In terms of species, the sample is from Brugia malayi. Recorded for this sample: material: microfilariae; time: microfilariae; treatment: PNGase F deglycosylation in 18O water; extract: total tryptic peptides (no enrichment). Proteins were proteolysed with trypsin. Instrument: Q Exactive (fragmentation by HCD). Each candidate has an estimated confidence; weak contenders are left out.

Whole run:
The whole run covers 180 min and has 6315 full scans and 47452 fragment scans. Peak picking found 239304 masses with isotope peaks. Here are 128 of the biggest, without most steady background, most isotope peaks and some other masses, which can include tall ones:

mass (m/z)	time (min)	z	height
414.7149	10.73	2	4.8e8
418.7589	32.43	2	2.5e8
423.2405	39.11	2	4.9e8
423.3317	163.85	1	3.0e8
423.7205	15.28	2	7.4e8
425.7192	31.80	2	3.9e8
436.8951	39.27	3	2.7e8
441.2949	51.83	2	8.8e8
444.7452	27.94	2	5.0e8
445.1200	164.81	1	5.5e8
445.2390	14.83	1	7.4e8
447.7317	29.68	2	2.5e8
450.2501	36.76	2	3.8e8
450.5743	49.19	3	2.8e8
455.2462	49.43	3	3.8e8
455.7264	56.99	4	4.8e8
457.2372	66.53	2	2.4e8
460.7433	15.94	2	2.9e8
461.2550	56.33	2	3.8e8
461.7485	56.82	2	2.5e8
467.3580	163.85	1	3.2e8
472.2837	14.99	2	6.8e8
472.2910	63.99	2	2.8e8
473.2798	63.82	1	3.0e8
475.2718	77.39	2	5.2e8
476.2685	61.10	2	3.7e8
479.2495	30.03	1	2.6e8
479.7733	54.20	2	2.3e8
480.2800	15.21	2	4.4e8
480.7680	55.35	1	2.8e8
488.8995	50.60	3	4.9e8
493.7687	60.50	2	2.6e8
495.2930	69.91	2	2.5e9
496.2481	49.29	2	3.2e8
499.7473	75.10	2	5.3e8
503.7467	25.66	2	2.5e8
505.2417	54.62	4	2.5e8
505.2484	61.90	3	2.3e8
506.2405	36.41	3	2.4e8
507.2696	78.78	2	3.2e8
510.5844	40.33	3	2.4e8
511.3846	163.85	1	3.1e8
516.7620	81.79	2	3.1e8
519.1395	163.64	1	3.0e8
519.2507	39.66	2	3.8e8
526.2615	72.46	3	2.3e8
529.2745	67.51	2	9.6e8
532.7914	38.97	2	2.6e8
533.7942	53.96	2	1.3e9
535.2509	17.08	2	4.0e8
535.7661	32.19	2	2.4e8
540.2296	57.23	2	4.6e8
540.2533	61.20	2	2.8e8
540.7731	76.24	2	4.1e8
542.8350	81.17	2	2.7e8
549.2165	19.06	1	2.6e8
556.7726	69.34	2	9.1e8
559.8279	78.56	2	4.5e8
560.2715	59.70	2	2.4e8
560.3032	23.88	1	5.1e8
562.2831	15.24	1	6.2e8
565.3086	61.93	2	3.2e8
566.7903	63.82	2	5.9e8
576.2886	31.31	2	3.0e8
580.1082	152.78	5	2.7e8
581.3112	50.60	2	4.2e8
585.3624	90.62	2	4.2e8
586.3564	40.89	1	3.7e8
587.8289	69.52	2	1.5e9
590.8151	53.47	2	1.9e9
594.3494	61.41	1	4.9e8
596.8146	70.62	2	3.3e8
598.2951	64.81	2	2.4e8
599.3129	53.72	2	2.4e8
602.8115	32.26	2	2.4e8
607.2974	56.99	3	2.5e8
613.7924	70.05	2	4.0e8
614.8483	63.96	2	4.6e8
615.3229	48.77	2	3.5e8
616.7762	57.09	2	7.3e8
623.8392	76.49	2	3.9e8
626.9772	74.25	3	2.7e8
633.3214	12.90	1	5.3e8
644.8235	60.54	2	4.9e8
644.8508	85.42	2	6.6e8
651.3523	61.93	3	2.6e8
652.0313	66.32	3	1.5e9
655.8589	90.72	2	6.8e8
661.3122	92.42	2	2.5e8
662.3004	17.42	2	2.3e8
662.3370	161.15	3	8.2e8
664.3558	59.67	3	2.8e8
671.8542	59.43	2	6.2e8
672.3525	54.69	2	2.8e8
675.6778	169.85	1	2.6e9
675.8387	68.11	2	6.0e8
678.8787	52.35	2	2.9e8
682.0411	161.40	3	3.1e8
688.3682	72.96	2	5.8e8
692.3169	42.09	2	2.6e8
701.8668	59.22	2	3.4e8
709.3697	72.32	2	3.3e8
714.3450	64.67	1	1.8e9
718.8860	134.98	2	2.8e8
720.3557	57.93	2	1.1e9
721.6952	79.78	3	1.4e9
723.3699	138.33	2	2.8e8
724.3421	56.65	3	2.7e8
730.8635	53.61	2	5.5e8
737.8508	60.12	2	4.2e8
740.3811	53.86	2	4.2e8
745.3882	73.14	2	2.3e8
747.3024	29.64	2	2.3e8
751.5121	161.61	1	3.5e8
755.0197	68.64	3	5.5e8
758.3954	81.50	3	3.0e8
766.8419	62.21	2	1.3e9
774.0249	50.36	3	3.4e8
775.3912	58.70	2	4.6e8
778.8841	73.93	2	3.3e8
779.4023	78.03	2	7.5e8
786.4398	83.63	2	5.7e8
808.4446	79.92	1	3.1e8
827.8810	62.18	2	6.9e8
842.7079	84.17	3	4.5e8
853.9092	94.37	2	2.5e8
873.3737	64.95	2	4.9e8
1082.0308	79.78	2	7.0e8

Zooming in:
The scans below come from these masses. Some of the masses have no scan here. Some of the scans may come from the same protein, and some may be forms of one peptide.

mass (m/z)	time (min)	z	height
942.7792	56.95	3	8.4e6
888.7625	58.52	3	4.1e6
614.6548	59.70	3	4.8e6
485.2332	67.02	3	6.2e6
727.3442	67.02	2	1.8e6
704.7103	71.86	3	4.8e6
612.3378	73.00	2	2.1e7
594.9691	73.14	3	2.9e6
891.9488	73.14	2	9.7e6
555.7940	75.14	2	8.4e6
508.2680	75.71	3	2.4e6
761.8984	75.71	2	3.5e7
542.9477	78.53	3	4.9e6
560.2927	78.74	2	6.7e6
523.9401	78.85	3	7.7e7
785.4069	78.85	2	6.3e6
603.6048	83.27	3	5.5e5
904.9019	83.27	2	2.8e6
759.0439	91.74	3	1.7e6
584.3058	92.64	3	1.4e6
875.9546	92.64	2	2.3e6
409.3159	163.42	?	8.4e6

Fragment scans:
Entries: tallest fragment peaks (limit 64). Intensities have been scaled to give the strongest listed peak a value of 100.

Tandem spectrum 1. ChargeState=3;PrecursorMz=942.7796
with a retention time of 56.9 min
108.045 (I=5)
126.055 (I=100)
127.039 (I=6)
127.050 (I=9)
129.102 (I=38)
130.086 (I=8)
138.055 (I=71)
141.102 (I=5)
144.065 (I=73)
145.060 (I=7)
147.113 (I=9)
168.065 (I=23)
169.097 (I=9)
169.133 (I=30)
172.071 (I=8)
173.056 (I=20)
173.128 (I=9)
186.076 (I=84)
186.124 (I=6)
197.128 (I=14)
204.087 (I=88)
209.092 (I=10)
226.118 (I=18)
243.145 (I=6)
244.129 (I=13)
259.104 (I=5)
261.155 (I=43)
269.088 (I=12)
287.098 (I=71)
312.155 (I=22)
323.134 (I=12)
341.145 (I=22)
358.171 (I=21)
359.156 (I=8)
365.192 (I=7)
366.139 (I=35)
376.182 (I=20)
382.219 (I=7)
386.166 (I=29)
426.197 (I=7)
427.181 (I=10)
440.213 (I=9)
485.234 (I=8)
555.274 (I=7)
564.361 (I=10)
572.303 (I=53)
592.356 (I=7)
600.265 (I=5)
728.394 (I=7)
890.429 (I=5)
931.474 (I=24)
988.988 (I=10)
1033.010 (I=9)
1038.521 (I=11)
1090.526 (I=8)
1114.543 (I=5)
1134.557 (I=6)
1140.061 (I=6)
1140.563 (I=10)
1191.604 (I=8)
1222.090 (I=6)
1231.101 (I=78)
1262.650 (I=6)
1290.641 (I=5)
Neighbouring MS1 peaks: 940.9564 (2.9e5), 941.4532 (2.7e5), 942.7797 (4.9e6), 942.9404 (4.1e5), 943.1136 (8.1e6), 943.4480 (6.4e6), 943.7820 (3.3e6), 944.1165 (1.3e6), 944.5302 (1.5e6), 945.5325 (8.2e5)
Assigned peaks: y1 at 147.113, y2 at 261.155, y3 at 376.182, y5 at 572.303, y7 at 728.394, y18++ at 931.474, y19++ at 988.988, y20++ at 1038.521, b2 at 173.056, b3 at 287.098, b4 at 386.166, b5 at 485.234, b6 at 600.265, b12 at 1191.604, y1-H2O at 129.102, y1-NH3 at 130.086, y2-H2O at 243.145, y2-NH3 at 244.129, y3-H2O at 358.171, y3-NH3 at 359.156, y5-NH3 at 555.274, b3-H2O at 269.088, a2 at 145.060, a3 at 259.104, HexNAc fragment at 138.055, HexNAc fragment at 144.065, HexNAc-2H2O at 168.065, HexNAc-H2O at 186.076, HexNAc at 204.087, HexHexNAc at 366.139, Y0++ at 1231.101, internal PA-CO at 141.102, internal PA at 169.097, internal VP-CO at 169.133, internal GN at 172.071, internal VP at 197.128, internal PAG at 226.118, internal VDP at 312.155, internal DPAG at 341.145, internal PAGR at 382.219, internal PVDN at 426.197, internal PAGRPI at 592.356
Peptide: DGNVVDPAGRPIPT(+365.13)NDDGVPVDNK
Confidence: 0.90
Protein: Uncharacterized protein (Bma-dig-1, A0A4E9F4E4)

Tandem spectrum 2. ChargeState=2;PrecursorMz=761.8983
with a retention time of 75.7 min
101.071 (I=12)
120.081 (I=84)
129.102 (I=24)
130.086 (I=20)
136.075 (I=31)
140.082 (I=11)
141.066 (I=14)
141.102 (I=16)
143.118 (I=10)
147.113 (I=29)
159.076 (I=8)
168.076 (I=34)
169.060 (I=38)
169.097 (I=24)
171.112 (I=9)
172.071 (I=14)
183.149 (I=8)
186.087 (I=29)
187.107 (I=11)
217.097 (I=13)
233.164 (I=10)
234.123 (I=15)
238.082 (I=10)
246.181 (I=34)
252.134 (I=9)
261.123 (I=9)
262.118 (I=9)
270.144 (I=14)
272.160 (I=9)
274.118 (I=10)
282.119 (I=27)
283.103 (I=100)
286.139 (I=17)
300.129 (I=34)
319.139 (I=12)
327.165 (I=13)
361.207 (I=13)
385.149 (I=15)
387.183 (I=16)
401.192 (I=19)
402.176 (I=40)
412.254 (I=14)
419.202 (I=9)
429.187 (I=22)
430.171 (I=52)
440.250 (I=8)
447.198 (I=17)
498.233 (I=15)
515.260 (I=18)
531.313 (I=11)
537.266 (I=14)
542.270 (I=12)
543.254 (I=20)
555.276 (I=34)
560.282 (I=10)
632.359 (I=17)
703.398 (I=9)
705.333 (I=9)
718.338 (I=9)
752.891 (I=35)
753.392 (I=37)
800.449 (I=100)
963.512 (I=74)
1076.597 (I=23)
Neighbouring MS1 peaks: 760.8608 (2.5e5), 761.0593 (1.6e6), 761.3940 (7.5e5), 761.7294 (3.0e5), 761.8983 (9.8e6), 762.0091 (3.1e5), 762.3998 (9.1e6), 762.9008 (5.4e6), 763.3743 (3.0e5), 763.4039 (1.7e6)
Assigned peaks: y1 at 147.113, y2 at 246.181, y3 at 361.207, y5 at 531.313, y6 at 632.359, y7 at 703.398, y8 at 800.449, y9 at 963.512, y10 at 1076.597, b2 at 186.087, b3 at 300.129, b4 at 447.198, b5 at 560.282, y1-H2O at 129.102, y1-NH3 at 130.086, b2-H2O at 168.076, b2-NH3 at 169.060, b3-H2O at 282.119, b3-NH3 at 283.103, b4-H2O at 429.187, b4-NH3 at 430.171, b5-H2O at 542.270, b5-NH3 at 543.254, b6-H2O at 705.333, a1 at 101.071, a4 at 419.202, p-H2O++ at 752.891, internal TG-H2O at 141.066, internal PA-CO at 141.102, internal GL-CO at 143.118, internal TG at 159.076, internal PA at 169.097, internal GL at 171.112, internal GN at 172.071, internal NF-CO at 234.123, internal PAT-H2O at 252.134, internal YP at 261.123, internal NF at 262.118, internal PAT at 270.144, internal TGL at 272.160, internal GLD at 286.139, internal GNF at 319.139, internal PATG at 327.165, internal TGLD at 387.183, internal PATGL at 440.250, internal PATGLD at 555.276, Imm-F at 120.081, Imm-Y at 136.075, p-H2O++ iso1 at 753.392
Peptide: QGNFIYPATGLDVK
Confidence: 0.99
Protein: Uncharacterized protein (Bma-dig-1, A0A4E9F4E4)

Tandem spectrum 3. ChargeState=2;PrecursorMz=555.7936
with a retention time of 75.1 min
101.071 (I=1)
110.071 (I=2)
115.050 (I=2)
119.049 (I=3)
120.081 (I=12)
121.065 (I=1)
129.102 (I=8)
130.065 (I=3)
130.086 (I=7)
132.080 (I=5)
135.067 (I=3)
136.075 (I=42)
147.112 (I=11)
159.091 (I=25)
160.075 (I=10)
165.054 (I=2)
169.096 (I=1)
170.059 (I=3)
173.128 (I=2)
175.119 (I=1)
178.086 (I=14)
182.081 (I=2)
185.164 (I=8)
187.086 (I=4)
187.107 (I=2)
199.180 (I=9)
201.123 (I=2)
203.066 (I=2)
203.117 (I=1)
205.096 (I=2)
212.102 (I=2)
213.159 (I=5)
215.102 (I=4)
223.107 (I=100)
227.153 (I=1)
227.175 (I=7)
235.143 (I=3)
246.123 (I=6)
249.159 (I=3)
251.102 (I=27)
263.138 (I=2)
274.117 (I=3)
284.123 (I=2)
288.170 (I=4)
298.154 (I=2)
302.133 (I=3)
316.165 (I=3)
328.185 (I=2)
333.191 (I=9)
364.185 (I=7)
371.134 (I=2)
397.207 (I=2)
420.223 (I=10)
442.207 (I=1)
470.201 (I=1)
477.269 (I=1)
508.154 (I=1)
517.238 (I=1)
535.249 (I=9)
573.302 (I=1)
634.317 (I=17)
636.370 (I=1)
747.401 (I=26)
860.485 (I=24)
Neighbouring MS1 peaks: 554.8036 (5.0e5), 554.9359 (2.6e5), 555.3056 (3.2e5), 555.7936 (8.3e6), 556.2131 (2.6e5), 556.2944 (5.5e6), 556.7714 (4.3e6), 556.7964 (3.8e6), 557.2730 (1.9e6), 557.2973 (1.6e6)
Assigned peaks: y1 at 147.112, y2 at 333.191, y3 at 420.223, y4 at 535.249, y5 at 634.317, y6 at 747.401, y7 at 860.485, b2 at 251.102, b3 at 364.185, b4 at 477.269, y1-H2O at 129.102, y1-NH3 at 130.086, y2-NH3 at 316.165, y4-H2O at 517.238, a2 at 223.107, internal LV-CO at 185.164, internal VD-CO at 187.107, internal IL-CO at 199.180, internal DS at 203.066, internal LV at 213.159, internal VD at 215.102, internal IL at 227.175, internal SW-CO at 246.123, internal SW at 274.117, internal VDS-H2O at 284.123, internal VDS at 302.133, internal LVD at 328.185, Imm-Y at 136.075, Imm-W at 159.091
Peptide: SYILVDSWK
Confidence: 0.99
Protein: Uncharacterized protein (Bma-dig-1, A0A4E9F4E4)

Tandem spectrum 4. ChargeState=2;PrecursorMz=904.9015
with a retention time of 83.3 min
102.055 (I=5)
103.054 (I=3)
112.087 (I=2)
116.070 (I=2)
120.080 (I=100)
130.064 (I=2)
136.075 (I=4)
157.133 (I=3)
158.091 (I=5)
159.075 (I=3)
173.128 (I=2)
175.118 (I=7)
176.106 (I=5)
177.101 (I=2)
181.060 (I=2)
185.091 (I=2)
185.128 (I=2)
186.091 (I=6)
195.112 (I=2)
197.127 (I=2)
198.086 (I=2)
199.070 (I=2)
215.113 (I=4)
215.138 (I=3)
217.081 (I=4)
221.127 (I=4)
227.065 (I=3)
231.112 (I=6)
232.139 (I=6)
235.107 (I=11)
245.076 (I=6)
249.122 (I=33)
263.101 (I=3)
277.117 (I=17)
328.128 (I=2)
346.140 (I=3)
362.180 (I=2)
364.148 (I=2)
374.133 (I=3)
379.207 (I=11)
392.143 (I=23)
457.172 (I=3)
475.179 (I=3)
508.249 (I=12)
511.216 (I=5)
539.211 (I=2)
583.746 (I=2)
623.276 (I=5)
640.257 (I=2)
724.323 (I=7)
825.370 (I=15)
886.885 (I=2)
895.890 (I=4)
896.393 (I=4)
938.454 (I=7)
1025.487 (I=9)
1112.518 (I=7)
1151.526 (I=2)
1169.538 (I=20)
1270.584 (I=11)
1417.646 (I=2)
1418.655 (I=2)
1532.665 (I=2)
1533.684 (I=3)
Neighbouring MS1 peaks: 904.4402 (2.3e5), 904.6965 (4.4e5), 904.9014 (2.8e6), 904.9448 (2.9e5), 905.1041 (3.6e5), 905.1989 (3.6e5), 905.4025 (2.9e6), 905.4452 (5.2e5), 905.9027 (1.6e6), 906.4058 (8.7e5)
Assigned peaks: y1 at 175.118, y2 at 232.139, y3 at 379.207, y4 at 508.249, y5 at 623.276, y6 at 724.323, y7 at 825.370, y8 at 938.454, y9 at 1025.487, y10 at 1112.518, y11 at 1169.538, y12 at 1270.584, y13 at 1417.646, b2 at 277.117, b3 at 392.143, b4 at 539.211, b5 at 640.257, y1-NH3 at 158.091, y2-NH3 at 215.113, y3-NH3 at 362.180, y11-H2O at 1151.526, b3-H2O at 374.133, a2 at 249.122, a3 at 364.148, a4 at 511.216, p-H2O++ at 895.890, p-NH3++ at 896.393, internal TG at 159.075, internal LT-H2O at 197.127, internal TD-H2O at 199.070, internal LT at 215.138, internal TD at 217.081, internal ED-H2O at 227.065, internal DF-CO at 235.107, internal ED at 245.076, internal DF at 263.101, Imm-E at 102.055, Imm-R-NH3 at 112.087, Imm-F at 120.080, y13 iso1 at 1418.655
Peptide: FEDFTGSSLTTDEFGR
Confidence: 0.99
Protein: Uncharacterized protein (Bma-dig-1, A0A4E9F4E4)

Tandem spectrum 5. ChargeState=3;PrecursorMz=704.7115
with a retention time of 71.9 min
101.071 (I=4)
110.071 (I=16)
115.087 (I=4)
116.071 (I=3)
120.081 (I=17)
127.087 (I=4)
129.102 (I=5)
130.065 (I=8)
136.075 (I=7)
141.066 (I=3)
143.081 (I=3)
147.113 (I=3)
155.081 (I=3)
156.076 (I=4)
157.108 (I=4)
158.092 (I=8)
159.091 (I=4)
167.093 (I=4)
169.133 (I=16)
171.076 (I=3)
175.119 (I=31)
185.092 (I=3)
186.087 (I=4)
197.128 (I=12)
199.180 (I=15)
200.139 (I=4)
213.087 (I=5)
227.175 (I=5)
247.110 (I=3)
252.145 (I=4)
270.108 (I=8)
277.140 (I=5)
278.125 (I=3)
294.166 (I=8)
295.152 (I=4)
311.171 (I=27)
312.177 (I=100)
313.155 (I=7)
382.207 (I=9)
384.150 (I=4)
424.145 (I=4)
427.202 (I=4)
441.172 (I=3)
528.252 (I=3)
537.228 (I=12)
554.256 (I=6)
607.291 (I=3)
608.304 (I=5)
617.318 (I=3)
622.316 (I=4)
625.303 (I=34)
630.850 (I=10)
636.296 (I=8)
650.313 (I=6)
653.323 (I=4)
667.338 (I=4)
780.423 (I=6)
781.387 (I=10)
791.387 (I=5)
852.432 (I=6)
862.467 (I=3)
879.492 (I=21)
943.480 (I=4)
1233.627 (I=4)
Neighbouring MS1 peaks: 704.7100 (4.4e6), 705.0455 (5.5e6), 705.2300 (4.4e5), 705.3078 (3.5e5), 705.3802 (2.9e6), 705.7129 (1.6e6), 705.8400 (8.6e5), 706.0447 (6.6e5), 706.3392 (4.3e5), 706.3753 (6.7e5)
Assigned peaks: y1 at 175.119, y2 at 312.177, y3 at 427.202, y4 at 528.252, y5 at 625.303, y5++ at 313.155, y7 at 781.387, y8 at 852.432, y12 at 1233.627, y12++ at 617.318, y19++ at 943.480, b2 at 227.175, b7 at 667.338, b8 at 780.423, b9 at 879.492, y1-H2O at 157.108, y1-NH3 at 158.092, y2-H2O at 294.166, y2-NH3 at 295.152, y5-H2O at 607.291, b7-NH3 at 650.313, b9-NH3 at 862.467, a2 at 199.180, internal AA-CO at 115.087, internal GP-CO at 127.087, internal AA at 143.081, internal GP at 155.081, internal VP-CO at 169.133, internal PD-CO at 185.092, internal NA at 186.087, internal VP at 197.128, internal PD at 213.087, internal GPD at 270.108, internal PVN at 311.171, internal PVNA at 382.207, internal PDGN at 384.150, Imm-H at 110.071
Peptide: IIGPDGNIVPVNAAGVPTN(+0.98)HR
Confidence: 0.99
Protein: Uncharacterized protein (Bma-dig-1, A0A4E9F4E4)

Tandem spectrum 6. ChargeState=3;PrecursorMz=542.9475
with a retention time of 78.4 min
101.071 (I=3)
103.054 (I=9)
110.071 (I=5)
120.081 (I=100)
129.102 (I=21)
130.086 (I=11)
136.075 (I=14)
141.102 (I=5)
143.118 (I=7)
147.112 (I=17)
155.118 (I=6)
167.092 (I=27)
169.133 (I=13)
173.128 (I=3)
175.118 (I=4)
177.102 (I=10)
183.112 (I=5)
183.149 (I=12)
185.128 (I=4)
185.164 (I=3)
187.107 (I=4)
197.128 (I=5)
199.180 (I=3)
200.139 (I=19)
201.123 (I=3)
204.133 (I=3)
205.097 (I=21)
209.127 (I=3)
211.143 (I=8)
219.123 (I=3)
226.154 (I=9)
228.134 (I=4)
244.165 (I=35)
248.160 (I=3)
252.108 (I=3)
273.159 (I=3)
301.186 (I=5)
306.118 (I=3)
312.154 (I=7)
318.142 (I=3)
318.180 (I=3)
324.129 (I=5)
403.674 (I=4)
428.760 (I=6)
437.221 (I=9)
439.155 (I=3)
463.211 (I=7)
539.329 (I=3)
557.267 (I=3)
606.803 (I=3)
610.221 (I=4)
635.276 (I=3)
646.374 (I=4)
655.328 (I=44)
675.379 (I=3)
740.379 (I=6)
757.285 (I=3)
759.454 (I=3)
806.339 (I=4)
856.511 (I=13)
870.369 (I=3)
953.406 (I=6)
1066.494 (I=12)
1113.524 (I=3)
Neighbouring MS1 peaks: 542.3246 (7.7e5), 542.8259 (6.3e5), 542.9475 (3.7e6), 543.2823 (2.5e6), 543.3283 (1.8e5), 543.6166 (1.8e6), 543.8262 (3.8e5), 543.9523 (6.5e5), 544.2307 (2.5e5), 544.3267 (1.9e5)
Assigned peaks: y1 at 147.112, y2 at 244.165, y6 at 675.379, y9 at 1113.524, y9++ at 557.267, y10++ at 606.803, y11++ at 655.328, y11+++ at 437.221, y13++ at 740.379, b2 at 205.097, b3 at 318.180, y1-H2O at 129.102, y1-NH3 at 130.086, y2-H2O at 226.154, a2 at 177.102, internal PV-CO at 169.133, internal LP-CO at 183.149, internal PV at 197.128, internal LP at 211.143, internal H(+57.02)G at 252.108, internal EH(+57.02)-H2O at 306.118, internal PVD at 312.154, internal EH(+57.02) at 324.129, internal DEH(+57.02) at 439.155, internal PVDEH(+57.02) at 635.276, Imm-H at 110.071, Imm-F at 120.081
Peptide: FGLPVDEH(+57.02)GNFLPK
Confidence: 0.60
Other candidates: FGLPVDE(+57.02)HGNFLPK (prob. 0.05)
The site of the modification is ambiguous.
Protein: Uncharacterized protein (Bma-dig-1, A0A4E9F4E4), if the peptide is right

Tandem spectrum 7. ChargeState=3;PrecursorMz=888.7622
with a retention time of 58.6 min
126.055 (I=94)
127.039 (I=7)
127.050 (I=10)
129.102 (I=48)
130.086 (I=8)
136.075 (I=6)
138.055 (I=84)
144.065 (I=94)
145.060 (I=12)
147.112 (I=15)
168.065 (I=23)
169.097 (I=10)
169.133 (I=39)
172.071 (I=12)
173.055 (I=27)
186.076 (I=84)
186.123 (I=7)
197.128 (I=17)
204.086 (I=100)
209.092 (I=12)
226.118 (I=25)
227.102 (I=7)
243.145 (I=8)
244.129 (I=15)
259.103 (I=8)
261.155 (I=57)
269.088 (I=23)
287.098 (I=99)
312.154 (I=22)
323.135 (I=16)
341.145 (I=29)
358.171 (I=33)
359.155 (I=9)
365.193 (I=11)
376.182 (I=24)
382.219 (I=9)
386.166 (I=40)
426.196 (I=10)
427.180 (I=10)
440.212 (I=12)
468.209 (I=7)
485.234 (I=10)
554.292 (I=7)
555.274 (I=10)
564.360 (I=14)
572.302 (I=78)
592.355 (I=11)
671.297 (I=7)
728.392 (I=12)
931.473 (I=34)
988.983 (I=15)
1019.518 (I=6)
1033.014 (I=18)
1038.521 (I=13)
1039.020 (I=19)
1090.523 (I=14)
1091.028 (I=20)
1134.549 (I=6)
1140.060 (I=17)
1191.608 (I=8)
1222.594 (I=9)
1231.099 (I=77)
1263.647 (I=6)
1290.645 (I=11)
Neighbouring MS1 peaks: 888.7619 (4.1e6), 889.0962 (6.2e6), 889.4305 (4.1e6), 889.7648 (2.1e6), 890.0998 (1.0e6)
Assigned peaks: y1 at 147.112, y2 at 261.155, y3 at 376.182, y5 at 572.302, y7 at 728.392, y18++ at 931.473, y19++ at 988.983, y20++ at 1038.521, b2 at 173.055, b3 at 287.098, b4 at 386.166, b5 at 485.234, b12 at 1191.608, y1-H2O at 129.102, y1-NH3 at 130.086, y2-H2O at 243.145, y2-NH3 at 244.129, y3-H2O at 358.171, y3-NH3 at 359.155, y5-H2O at 554.292, y5-NH3 at 555.274, b3-H2O at 269.088, b5-NH3 at 468.209, a2 at 145.060, a3 at 259.103, HexNAc fragment at 138.055, HexNAc fragment at 144.065, HexNAc-2H2O at 168.065, HexNAc-H2O at 186.076, HexNAc at 204.086, Y0++ at 1231.099, internal PA at 169.097, internal VP-CO at 169.133, internal GN at 172.071, internal VP at 197.128, internal PAG at 226.118, internal VDP at 312.154, internal DPAG at 341.145, internal PAGR at 382.219, internal PVDN at 426.196, internal PAGRPI at 592.355, y20++ iso1 at 1039.020
Peptide: DGNVVDPAGRPIPT(+203.08)NDDGVPVDNK
Confidence: 0.90
Protein: Uncharacterized protein (Bma-dig-1, A0A4E9F4E4)

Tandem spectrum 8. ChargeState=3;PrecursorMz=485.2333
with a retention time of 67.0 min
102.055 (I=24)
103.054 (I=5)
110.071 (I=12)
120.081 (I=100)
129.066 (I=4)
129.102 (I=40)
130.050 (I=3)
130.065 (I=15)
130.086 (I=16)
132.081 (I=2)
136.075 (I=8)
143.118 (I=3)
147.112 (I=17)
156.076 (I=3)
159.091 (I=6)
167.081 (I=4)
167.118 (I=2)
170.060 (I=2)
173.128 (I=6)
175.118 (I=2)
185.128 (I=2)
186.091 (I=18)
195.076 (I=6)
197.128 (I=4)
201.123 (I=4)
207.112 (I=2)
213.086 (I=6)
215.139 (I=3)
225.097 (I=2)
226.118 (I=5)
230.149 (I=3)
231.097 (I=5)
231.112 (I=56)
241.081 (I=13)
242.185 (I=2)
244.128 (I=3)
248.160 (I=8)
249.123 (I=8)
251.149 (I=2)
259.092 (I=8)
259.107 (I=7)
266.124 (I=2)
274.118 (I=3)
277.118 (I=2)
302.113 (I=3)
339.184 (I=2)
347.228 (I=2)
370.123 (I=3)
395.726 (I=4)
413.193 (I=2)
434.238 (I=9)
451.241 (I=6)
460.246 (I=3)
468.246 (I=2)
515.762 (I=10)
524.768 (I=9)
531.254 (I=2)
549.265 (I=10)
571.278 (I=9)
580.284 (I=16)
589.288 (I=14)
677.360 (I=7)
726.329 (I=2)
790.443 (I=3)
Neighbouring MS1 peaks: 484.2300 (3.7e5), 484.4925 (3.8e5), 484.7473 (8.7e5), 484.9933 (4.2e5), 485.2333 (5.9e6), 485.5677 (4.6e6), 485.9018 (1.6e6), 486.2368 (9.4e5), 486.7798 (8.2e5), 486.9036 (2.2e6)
Assigned peaks: y1 at 147.112, y2 at 248.160, y3 at 434.238, y4 at 549.265, y5 at 677.360, y5++ at 339.184, y6 at 790.443, y6++ at 395.726, y7++ at 460.246, y8++ at 524.768, y9++ at 589.288, b2 at 277.118, y1-H2O at 129.102, y1-NH3 at 130.086, y2-H2O at 230.149, y4-H2O at 531.254, y7-H2O++ at 451.241, y8-H2O++ at 515.762, y9-H2O++ at 580.284, b2-H2O at 259.107, a1 at 102.055, a2 at 249.123, internal EE-CO at 231.097, internal EE-H2O at 241.081, internal IK at 242.185, internal KD at 244.128, internal EE at 259.092, internal DW-CO at 274.118, internal DW at 302.113, Imm-F at 120.081, Imm-W at 159.091
Peptide: EFEEEIKDWTK
Confidence: 0.99
Protein: Uncharacterized protein (Bma-dig-1, A0A4E9F4E4)

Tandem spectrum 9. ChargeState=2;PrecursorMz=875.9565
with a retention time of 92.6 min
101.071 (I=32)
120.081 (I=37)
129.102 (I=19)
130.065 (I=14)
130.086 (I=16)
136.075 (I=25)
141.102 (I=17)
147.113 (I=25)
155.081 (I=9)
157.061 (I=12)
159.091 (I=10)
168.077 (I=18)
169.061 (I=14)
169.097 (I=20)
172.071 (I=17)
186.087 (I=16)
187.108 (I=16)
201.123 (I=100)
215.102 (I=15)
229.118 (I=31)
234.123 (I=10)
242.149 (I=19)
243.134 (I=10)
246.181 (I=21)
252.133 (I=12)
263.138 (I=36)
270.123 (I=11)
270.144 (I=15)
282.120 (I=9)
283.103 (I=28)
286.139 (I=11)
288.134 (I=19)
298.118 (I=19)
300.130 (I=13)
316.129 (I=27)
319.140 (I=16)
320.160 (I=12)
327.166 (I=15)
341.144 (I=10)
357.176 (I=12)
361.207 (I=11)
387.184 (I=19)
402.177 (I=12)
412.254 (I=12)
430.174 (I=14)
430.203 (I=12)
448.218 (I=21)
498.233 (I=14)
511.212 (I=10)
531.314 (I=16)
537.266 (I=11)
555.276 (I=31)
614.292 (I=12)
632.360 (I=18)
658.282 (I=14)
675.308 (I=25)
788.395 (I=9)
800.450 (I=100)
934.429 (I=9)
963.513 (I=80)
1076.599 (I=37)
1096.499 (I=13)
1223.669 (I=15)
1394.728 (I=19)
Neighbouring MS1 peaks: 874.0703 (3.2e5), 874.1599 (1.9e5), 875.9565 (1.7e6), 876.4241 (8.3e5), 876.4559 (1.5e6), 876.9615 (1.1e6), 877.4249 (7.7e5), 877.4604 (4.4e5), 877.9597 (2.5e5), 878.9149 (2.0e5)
Relative to scan 2, the neutral mass is about 228.12 Da heavier. Recurring here: that scan's y1, y2, y3, y5, y6, y8, y9 and y10. Shifted by that mass: scan 2's b4 to 675.308 (b6 here), b5 to 788.395 (b7 here).
Assigned peaks: y1 at 147.113, y2 at 246.181, y3 at 361.207, y5 at 531.314, y6 at 632.360, y8 at 800.450, y9 at 963.513, y10 at 1076.599, y11 at 1223.669, y13 at 1394.728, b2 at 229.118, b3 at 357.176, b6 at 675.308, b7 at 788.395, y1-H2O at 129.102, y1-NH3 at 130.086, b5-NH3 at 511.212, b6-NH3 at 658.282, b8-NH3 at 934.429, a2 at 201.123, internal PA-CO at 141.102, internal PA at 169.097, internal GN at 172.071, internal QG at 186.087, internal DV-CO at 187.108, internal DV at 215.102, internal IQ at 242.149, internal PAT-H2O at 252.133, internal PAT at 270.144, internal GLD at 286.139, internal QGN at 300.130, internal GNF at 319.140, internal PATG at 327.166, internal TGLD at 387.184, internal PATGLD at 555.276, Imm-Q at 101.071, Imm-F at 120.081, Imm-Y at 136.075
Peptide: DIQGNFIYPATGLDVK
Confidence: 0.99
Protein: Uncharacterized protein (Bma-dig-1, A0A4E9F4E4)

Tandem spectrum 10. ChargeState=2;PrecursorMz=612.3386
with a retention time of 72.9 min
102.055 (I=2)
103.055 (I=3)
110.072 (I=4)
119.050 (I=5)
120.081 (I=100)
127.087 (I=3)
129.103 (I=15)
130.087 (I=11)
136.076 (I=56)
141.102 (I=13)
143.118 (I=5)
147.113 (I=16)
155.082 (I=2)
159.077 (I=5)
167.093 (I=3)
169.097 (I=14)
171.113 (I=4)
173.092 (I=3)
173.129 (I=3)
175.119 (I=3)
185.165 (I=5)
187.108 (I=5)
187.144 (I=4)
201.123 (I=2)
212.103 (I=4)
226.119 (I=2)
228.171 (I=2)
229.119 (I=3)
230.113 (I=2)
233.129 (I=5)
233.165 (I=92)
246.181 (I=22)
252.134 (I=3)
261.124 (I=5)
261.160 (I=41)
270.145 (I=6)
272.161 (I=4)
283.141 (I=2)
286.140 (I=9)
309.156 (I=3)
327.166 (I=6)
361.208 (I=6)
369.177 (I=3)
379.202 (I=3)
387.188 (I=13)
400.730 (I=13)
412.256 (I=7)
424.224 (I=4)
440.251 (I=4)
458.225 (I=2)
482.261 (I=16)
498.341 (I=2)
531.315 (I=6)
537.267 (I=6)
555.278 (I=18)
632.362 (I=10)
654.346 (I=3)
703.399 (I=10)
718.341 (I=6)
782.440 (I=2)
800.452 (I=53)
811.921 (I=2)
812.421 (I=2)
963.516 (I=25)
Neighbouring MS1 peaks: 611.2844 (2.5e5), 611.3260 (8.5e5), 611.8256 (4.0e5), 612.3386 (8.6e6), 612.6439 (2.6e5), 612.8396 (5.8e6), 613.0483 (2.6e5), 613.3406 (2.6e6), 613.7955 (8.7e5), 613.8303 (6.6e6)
Relative to scan 2, this peptide measures about 299.12 Da lighter. Shared peaks include scan 2's y1, y2, y3, y5, y6, y7, y8 and y9. Shifted by that mass: scan 2's b5 to 261.160 (b2 here).
Assigned peaks: y1 at 147.113, y2 at 246.181, y3 at 361.208, y5 at 531.315, y6 at 632.362, y7 at 703.399, y8 at 800.452, y8++ at 400.730, y9 at 963.516, y9++ at 482.261, b2 at 261.160, b3 at 424.224, y1-H2O at 129.103, y1-NH3 at 130.087, y2-H2O at 228.171, y8-H2O at 782.440, a2 at 233.165, internal PA-CO at 141.102, internal GL-CO at 143.118, internal AT-H2O at 155.082, internal TG at 159.077, internal PA at 169.097, internal GL at 171.113, internal AT at 173.092, internal LD-CO at 201.123, internal ATG-H2O at 212.103, internal LD at 229.119, internal ATG at 230.113, internal YP-CO at 233.129, internal PAT-H2O at 252.134, internal YP at 261.124, internal PAT at 270.145, internal TGL at 272.161, internal GLD at 286.140, internal PATG at 327.166, internal TGLD at 387.188, internal PATGL at 440.251, internal PATGLD at 555.278, Imm-F at 120.081, Imm-Y at 136.076
Peptide: FIYPATGLDVK
Confidence: 0.99
Protein: Uncharacterized protein (Bma-dig-1, A0A4E9F4E4)

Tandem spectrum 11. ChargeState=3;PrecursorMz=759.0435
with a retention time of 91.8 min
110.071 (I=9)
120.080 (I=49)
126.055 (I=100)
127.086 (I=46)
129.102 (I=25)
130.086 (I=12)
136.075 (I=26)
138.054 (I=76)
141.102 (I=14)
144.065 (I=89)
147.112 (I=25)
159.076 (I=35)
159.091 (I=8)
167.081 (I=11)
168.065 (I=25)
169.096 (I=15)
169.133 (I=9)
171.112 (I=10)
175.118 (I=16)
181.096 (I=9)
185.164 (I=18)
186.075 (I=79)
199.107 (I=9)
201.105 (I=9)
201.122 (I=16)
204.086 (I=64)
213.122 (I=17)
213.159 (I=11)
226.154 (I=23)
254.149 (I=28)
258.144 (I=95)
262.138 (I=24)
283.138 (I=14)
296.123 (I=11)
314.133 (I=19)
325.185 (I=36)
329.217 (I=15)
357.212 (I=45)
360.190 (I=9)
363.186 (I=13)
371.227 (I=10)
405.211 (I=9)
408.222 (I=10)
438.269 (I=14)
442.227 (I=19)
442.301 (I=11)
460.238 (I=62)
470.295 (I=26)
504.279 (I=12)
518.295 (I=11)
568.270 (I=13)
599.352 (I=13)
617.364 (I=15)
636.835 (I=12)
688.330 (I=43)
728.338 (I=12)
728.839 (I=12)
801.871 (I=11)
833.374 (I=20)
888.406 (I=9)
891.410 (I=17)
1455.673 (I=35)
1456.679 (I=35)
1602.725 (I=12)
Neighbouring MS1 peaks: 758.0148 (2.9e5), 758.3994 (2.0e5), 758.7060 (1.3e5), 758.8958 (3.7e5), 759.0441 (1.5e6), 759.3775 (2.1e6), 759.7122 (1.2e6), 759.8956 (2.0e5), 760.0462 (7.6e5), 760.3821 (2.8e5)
Assigned peaks: nothing assigned
Peptide: no reliable match

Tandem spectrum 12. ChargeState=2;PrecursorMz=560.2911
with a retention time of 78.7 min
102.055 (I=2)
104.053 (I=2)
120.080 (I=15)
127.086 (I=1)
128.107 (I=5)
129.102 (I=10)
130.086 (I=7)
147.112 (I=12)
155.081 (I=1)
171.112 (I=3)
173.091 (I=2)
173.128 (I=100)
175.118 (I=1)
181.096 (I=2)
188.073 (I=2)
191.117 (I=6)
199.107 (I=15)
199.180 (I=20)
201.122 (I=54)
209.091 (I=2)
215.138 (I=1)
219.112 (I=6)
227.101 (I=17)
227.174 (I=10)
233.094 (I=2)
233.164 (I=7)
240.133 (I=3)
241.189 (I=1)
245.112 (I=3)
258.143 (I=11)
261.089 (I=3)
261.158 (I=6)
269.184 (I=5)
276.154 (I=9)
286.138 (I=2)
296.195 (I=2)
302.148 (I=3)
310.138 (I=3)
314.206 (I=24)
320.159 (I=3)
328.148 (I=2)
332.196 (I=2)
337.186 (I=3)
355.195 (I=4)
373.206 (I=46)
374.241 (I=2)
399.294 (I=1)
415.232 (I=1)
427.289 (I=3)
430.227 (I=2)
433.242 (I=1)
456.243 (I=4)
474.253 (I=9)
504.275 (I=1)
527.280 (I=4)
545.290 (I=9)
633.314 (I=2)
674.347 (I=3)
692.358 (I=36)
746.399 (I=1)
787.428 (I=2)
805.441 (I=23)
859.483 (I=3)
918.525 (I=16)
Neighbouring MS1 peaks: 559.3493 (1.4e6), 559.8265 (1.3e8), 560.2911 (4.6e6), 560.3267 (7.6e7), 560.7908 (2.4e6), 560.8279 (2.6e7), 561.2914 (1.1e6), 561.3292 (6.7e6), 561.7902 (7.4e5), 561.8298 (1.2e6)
Assigned peaks: y1 at 175.118, y4 at 504.275, y5 at 633.314, y6 at 746.399, y7 at 859.483, b2 at 261.089, a2 at 233.094, Imm-E at 102.055, Imm-M at 104.053
Peptide: MELLEELSR
Confidence: 0.90
Protein: Uncharacterized protein (Bma-dig-1, A0A4E9F4E4)
Probable co-eluting peptide: SLLIFATPEK (2+), giving y1 at 147.112, b2 at 201.122, y2 at 276.154, b3 at 314.206, y3 at 373.206, b4 at 427.289, y4 at 474.253, y5 at 545.290, y6 at 692.358, y7 at 805.441, y8 at 918.525

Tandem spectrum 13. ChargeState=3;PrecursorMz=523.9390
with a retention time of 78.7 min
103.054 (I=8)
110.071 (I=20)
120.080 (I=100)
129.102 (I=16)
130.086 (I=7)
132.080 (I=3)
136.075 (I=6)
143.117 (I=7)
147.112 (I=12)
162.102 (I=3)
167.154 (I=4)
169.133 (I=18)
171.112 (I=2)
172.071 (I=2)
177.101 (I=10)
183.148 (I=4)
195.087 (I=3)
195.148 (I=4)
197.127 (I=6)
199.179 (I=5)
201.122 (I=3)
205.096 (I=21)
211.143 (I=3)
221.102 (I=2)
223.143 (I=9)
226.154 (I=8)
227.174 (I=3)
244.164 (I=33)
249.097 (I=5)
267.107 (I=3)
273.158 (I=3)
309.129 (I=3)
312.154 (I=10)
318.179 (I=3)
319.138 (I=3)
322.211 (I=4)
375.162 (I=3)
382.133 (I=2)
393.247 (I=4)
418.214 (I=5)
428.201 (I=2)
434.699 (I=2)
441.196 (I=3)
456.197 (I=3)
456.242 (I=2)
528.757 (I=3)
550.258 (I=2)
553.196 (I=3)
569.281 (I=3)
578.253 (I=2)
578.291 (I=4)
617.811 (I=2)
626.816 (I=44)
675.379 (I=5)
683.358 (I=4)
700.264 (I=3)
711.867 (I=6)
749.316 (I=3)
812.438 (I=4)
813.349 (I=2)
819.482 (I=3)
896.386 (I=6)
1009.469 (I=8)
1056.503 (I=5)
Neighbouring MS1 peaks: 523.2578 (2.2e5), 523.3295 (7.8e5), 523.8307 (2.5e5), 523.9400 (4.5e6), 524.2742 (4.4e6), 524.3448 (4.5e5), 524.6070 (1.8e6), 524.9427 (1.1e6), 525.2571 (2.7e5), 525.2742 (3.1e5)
Assigned peaks: y1 at 147.112, y2 at 244.164, y6 at 675.379, y7 at 812.438, y9 at 1056.503, y9++ at 528.757, y10++ at 578.291, y11++ at 626.816, y11+++ at 418.214, y12++ at 683.358, y13++ at 711.867, b2 at 205.096, b3 at 318.179, y1-H2O at 129.102, y1-NH3 at 130.086, y2-H2O at 226.154, y10-H2O++ at 569.281, y11-H2O++ at 617.811, a2 at 177.101, internal GL-CO at 143.117, internal PV-CO at 169.133, internal GL at 171.112, internal GN at 172.071, internal LP-CO at 183.148, internal HG at 195.087, internal PV at 197.127, internal LP at 211.143, internal EH-H2O at 249.097, internal EH at 267.107, internal HGN at 309.129, internal PVD at 312.154, internal GNF at 319.138, internal DEH at 382.133, internal PVDE at 441.196, internal HGNF at 456.197, internal PVDEH at 578.253, Imm-H at 110.071, Imm-F at 120.080
Peptide: FGLPVDEHGNFLPK
Confidence: 0.99
Protein: Uncharacterized protein (Bma-dig-1, A0A4E9F4E4)

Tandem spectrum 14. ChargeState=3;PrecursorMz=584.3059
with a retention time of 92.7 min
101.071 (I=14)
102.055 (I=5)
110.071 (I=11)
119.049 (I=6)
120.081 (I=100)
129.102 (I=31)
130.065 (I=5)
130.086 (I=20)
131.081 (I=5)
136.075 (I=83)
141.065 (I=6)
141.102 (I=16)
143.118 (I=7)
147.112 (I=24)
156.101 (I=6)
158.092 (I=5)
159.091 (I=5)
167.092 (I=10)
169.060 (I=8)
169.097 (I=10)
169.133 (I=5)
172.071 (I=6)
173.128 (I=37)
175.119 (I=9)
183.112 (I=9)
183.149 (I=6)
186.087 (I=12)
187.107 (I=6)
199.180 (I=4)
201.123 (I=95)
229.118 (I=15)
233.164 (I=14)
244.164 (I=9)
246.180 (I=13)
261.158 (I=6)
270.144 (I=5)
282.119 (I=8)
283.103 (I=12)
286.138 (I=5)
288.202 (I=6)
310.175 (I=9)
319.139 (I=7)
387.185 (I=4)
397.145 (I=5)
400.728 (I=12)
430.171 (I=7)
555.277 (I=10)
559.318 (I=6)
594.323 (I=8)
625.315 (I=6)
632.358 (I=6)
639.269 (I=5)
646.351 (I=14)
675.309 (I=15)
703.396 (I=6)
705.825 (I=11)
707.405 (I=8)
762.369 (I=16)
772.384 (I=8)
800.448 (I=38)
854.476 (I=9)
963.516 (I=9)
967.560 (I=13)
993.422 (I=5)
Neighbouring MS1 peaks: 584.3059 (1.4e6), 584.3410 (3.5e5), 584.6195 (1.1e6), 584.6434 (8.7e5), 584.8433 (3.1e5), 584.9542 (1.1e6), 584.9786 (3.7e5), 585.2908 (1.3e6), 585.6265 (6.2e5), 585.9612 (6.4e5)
The same neutral mass as scan 9, at another charge and at about the same time. Shared peaks include that scan's b2, b6, y1, y2, y6, y8 and y9.
Assigned peaks: y1 at 147.112, y2 at 246.180, y6 at 632.358, y7 at 703.396, y8 at 800.448, y8++ at 400.728, y9 at 963.516, b2 at 229.118, b6 at 675.309, y1-H2O at 129.102, y1-NH3 at 130.086, a2 at 201.123, internal PA-CO at 141.102, internal QG-CO at 158.092, internal PA at 169.097, internal GN at 172.071, internal QG at 186.087, internal FI-CO at 233.164, internal FI at 261.158, internal PAT at 270.144, internal GLD at 286.138, internal GNF at 319.139, internal TGLD at 387.185, internal PATGLD at 555.277, Imm-Q at 101.071, Imm-F at 120.081, Imm-Y at 136.075
Peptide: DIQGNFIYPATGLDVK
Confidence: 0.99
Protein: Uncharacterized protein (Bma-dig-1, A0A4E9F4E4)

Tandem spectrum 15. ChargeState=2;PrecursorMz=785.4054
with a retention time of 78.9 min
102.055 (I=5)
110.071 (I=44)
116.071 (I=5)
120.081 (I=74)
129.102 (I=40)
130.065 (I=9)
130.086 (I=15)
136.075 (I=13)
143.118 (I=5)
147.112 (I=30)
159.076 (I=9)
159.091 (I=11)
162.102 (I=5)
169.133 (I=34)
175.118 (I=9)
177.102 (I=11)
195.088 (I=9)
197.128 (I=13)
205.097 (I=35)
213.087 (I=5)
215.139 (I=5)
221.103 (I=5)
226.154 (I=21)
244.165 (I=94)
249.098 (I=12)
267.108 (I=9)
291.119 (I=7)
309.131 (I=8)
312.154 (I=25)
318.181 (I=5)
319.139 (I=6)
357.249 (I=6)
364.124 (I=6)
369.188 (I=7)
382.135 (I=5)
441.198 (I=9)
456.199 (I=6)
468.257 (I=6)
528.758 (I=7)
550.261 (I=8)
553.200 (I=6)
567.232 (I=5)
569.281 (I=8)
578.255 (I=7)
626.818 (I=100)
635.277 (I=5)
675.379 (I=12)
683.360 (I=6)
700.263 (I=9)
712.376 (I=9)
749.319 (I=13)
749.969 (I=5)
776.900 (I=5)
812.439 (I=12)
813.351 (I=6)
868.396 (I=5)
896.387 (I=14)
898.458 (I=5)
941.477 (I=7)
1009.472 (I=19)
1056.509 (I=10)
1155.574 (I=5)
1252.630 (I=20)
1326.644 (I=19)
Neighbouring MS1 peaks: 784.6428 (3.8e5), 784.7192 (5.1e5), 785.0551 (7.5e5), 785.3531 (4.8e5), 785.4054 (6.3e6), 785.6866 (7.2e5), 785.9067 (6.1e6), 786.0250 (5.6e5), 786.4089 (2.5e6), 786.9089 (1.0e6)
Same neutral mass as scan 13, at another charge and at about the same time. Recurring here: scan 13's y1, y2, y6, y7, y9, y9++, y11++ and y12++.
Assigned peaks: y1 at 147.112, y2 at 244.165, y3 at 357.249, y6 at 675.379, y7 at 812.439, y8 at 941.477, y9 at 1056.509, y9++ at 528.758, y10 at 1155.574, y11 at 1252.630, y11++ at 626.818, y12++ at 683.360, b2 at 205.097, b3 at 318.181, b12 at 1326.644, y1-H2O at 129.102, y1-NH3 at 130.086, y2-H2O at 226.154, y10-H2O++ at 569.281, a2 at 177.102, internal PV-CO at 169.133, internal HG at 195.088, internal PV at 197.128, internal EH-H2O at 249.098, internal EH at 267.108, internal HGN at 309.131, internal PVD at 312.154, internal GNF at 319.139, internal DEH-H2O at 364.124, internal DEH at 382.135, internal PVDE at 441.198, internal HGNF at 456.199, internal PVDEH at 578.255, internal PVDEHG at 635.277, Imm-E at 102.055, Imm-H at 110.071, Imm-F at 120.081
Peptide: FGLPVDEHGNFLPK
Confidence: 0.99
Protein: Uncharacterized protein (Bma-dig-1, A0A4E9F4E4)

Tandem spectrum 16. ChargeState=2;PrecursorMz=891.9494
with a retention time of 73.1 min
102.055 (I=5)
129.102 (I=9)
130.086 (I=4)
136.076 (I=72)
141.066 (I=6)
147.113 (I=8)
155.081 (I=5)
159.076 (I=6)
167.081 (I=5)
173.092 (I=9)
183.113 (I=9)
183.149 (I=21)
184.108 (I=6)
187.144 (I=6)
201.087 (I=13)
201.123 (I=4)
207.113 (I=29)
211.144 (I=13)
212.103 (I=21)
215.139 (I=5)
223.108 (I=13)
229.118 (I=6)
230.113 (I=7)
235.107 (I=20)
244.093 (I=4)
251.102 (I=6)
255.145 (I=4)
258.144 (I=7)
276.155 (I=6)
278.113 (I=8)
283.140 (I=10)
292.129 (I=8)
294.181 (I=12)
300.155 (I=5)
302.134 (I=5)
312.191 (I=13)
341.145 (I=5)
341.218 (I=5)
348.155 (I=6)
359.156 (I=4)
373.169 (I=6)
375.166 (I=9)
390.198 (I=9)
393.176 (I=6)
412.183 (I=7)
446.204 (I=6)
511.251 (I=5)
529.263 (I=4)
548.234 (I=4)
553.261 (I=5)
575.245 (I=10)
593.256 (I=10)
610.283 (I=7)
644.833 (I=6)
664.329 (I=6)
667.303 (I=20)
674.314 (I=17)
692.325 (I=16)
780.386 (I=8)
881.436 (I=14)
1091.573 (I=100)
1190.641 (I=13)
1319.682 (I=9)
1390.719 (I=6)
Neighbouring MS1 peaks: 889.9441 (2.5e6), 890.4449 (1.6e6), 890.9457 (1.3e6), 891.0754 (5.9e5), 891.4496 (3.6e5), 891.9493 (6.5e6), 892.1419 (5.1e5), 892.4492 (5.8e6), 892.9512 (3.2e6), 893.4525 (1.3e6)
Assigned peaks: y1 at 147.113, y2 at 276.155, y3 at 390.198, y4 at 553.261, y5 at 610.283, y6 at 667.303, y7 at 780.386, y8 at 881.436, y10 at 1091.573, y11 at 1190.641, y12 at 1319.682, y13 at 1390.719, b2 at 235.107, b3 at 292.129, b4 at 393.176, b6 at 593.256, b7 at 692.325, y1-H2O at 129.102, y1-NH3 at 130.086, y2-H2O at 258.144, y3-NH3 at 373.169, b4-H2O at 375.166, b5-H2O at 446.204, b6-H2O at 575.245, b7-H2O at 674.314, a2 at 207.113, a7 at 664.329, internal GT-H2O at 141.066, internal TA-H2O at 155.081, internal GT at 159.076, internal TA at 173.092, internal PI-CO at 183.149, internal IT-CO at 187.144, internal AE at 201.087, internal EV-CO at 201.123, internal PI at 211.144, internal AGT-H2O at 212.103, internal IT at 215.139, internal EV at 229.118, internal AGT at 230.113, internal NE at 244.093, internal YN at 278.113, internal PIT-H2O at 294.181, internal AEV at 300.155, internal TAE at 302.134, internal PIT at 312.191, internal GTAE at 359.156, Imm-E at 102.055, Imm-Y at 136.076
Peptide: YAGTAEVPITLGGYNEK
Confidence: 0.99
Protein: Uncharacterized protein (Bma-dig-1, A0A4E9F4E4)

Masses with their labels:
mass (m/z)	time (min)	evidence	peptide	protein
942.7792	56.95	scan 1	DGNVVDPAGRPIPT(+365.13)NDDGVPVDNK	Bma-dig-1
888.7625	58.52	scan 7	DGNVVDPAGRPIPT(+203.08)NDDGVPVDNK	Bma-dig-1
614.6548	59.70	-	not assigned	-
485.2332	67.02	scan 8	EFEEEIKDWTK	Bma-dig-1
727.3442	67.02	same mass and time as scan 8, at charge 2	EFEEEIKDWTK	Bma-dig-1
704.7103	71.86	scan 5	IIGPDGNIVPVNAAGVPTN(+0.98)HR	Bma-dig-1
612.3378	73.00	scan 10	FIYPATGLDVK	Bma-dig-1
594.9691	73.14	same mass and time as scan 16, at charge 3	YAGTAEVPITLGGYNEK	Bma-dig-1
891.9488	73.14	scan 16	YAGTAEVPITLGGYNEK	Bma-dig-1
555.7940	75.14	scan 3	SYILVDSWK	Bma-dig-1
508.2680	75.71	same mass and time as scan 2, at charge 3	QGNFIYPATGLDVK	Bma-dig-1
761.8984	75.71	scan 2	QGNFIYPATGLDVK	Bma-dig-1
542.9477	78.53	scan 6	FGLPVDEH(+57.02)GNFLPK (uncertain)	Bma-dig-1, if the peptide is right
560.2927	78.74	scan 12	MELLEELSR	Bma-dig-1
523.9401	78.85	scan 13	FGLPVDEHGNFLPK	Bma-dig-1
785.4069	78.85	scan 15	FGLPVDEHGNFLPK	Bma-dig-1
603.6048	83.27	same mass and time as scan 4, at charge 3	FEDFTGSSLTTDEFGR	Bma-dig-1
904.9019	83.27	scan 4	FEDFTGSSLTTDEFGR	Bma-dig-1
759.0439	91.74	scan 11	not assigned	-
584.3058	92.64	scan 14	DIQGNFIYPATGLDVK	Bma-dig-1
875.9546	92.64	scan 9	DIQGNFIYPATGLDVK	Bma-dig-1
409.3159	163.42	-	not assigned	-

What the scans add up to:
- Scans 1, 2, 3, 4, 5, 7, 8, 9, 10, 12, 13, 14, 15 and 16: 11 peptides of Uncharacterized protein (Bma-dig-1, A0A4E9F4E4). These scans cover residues 3003-3018, 3061-3074, 3112-3135, 3187-3207, 4492-4517, 4581-4600 and 4636-4651 of its 6469 residues. Scan 6 may belong here too.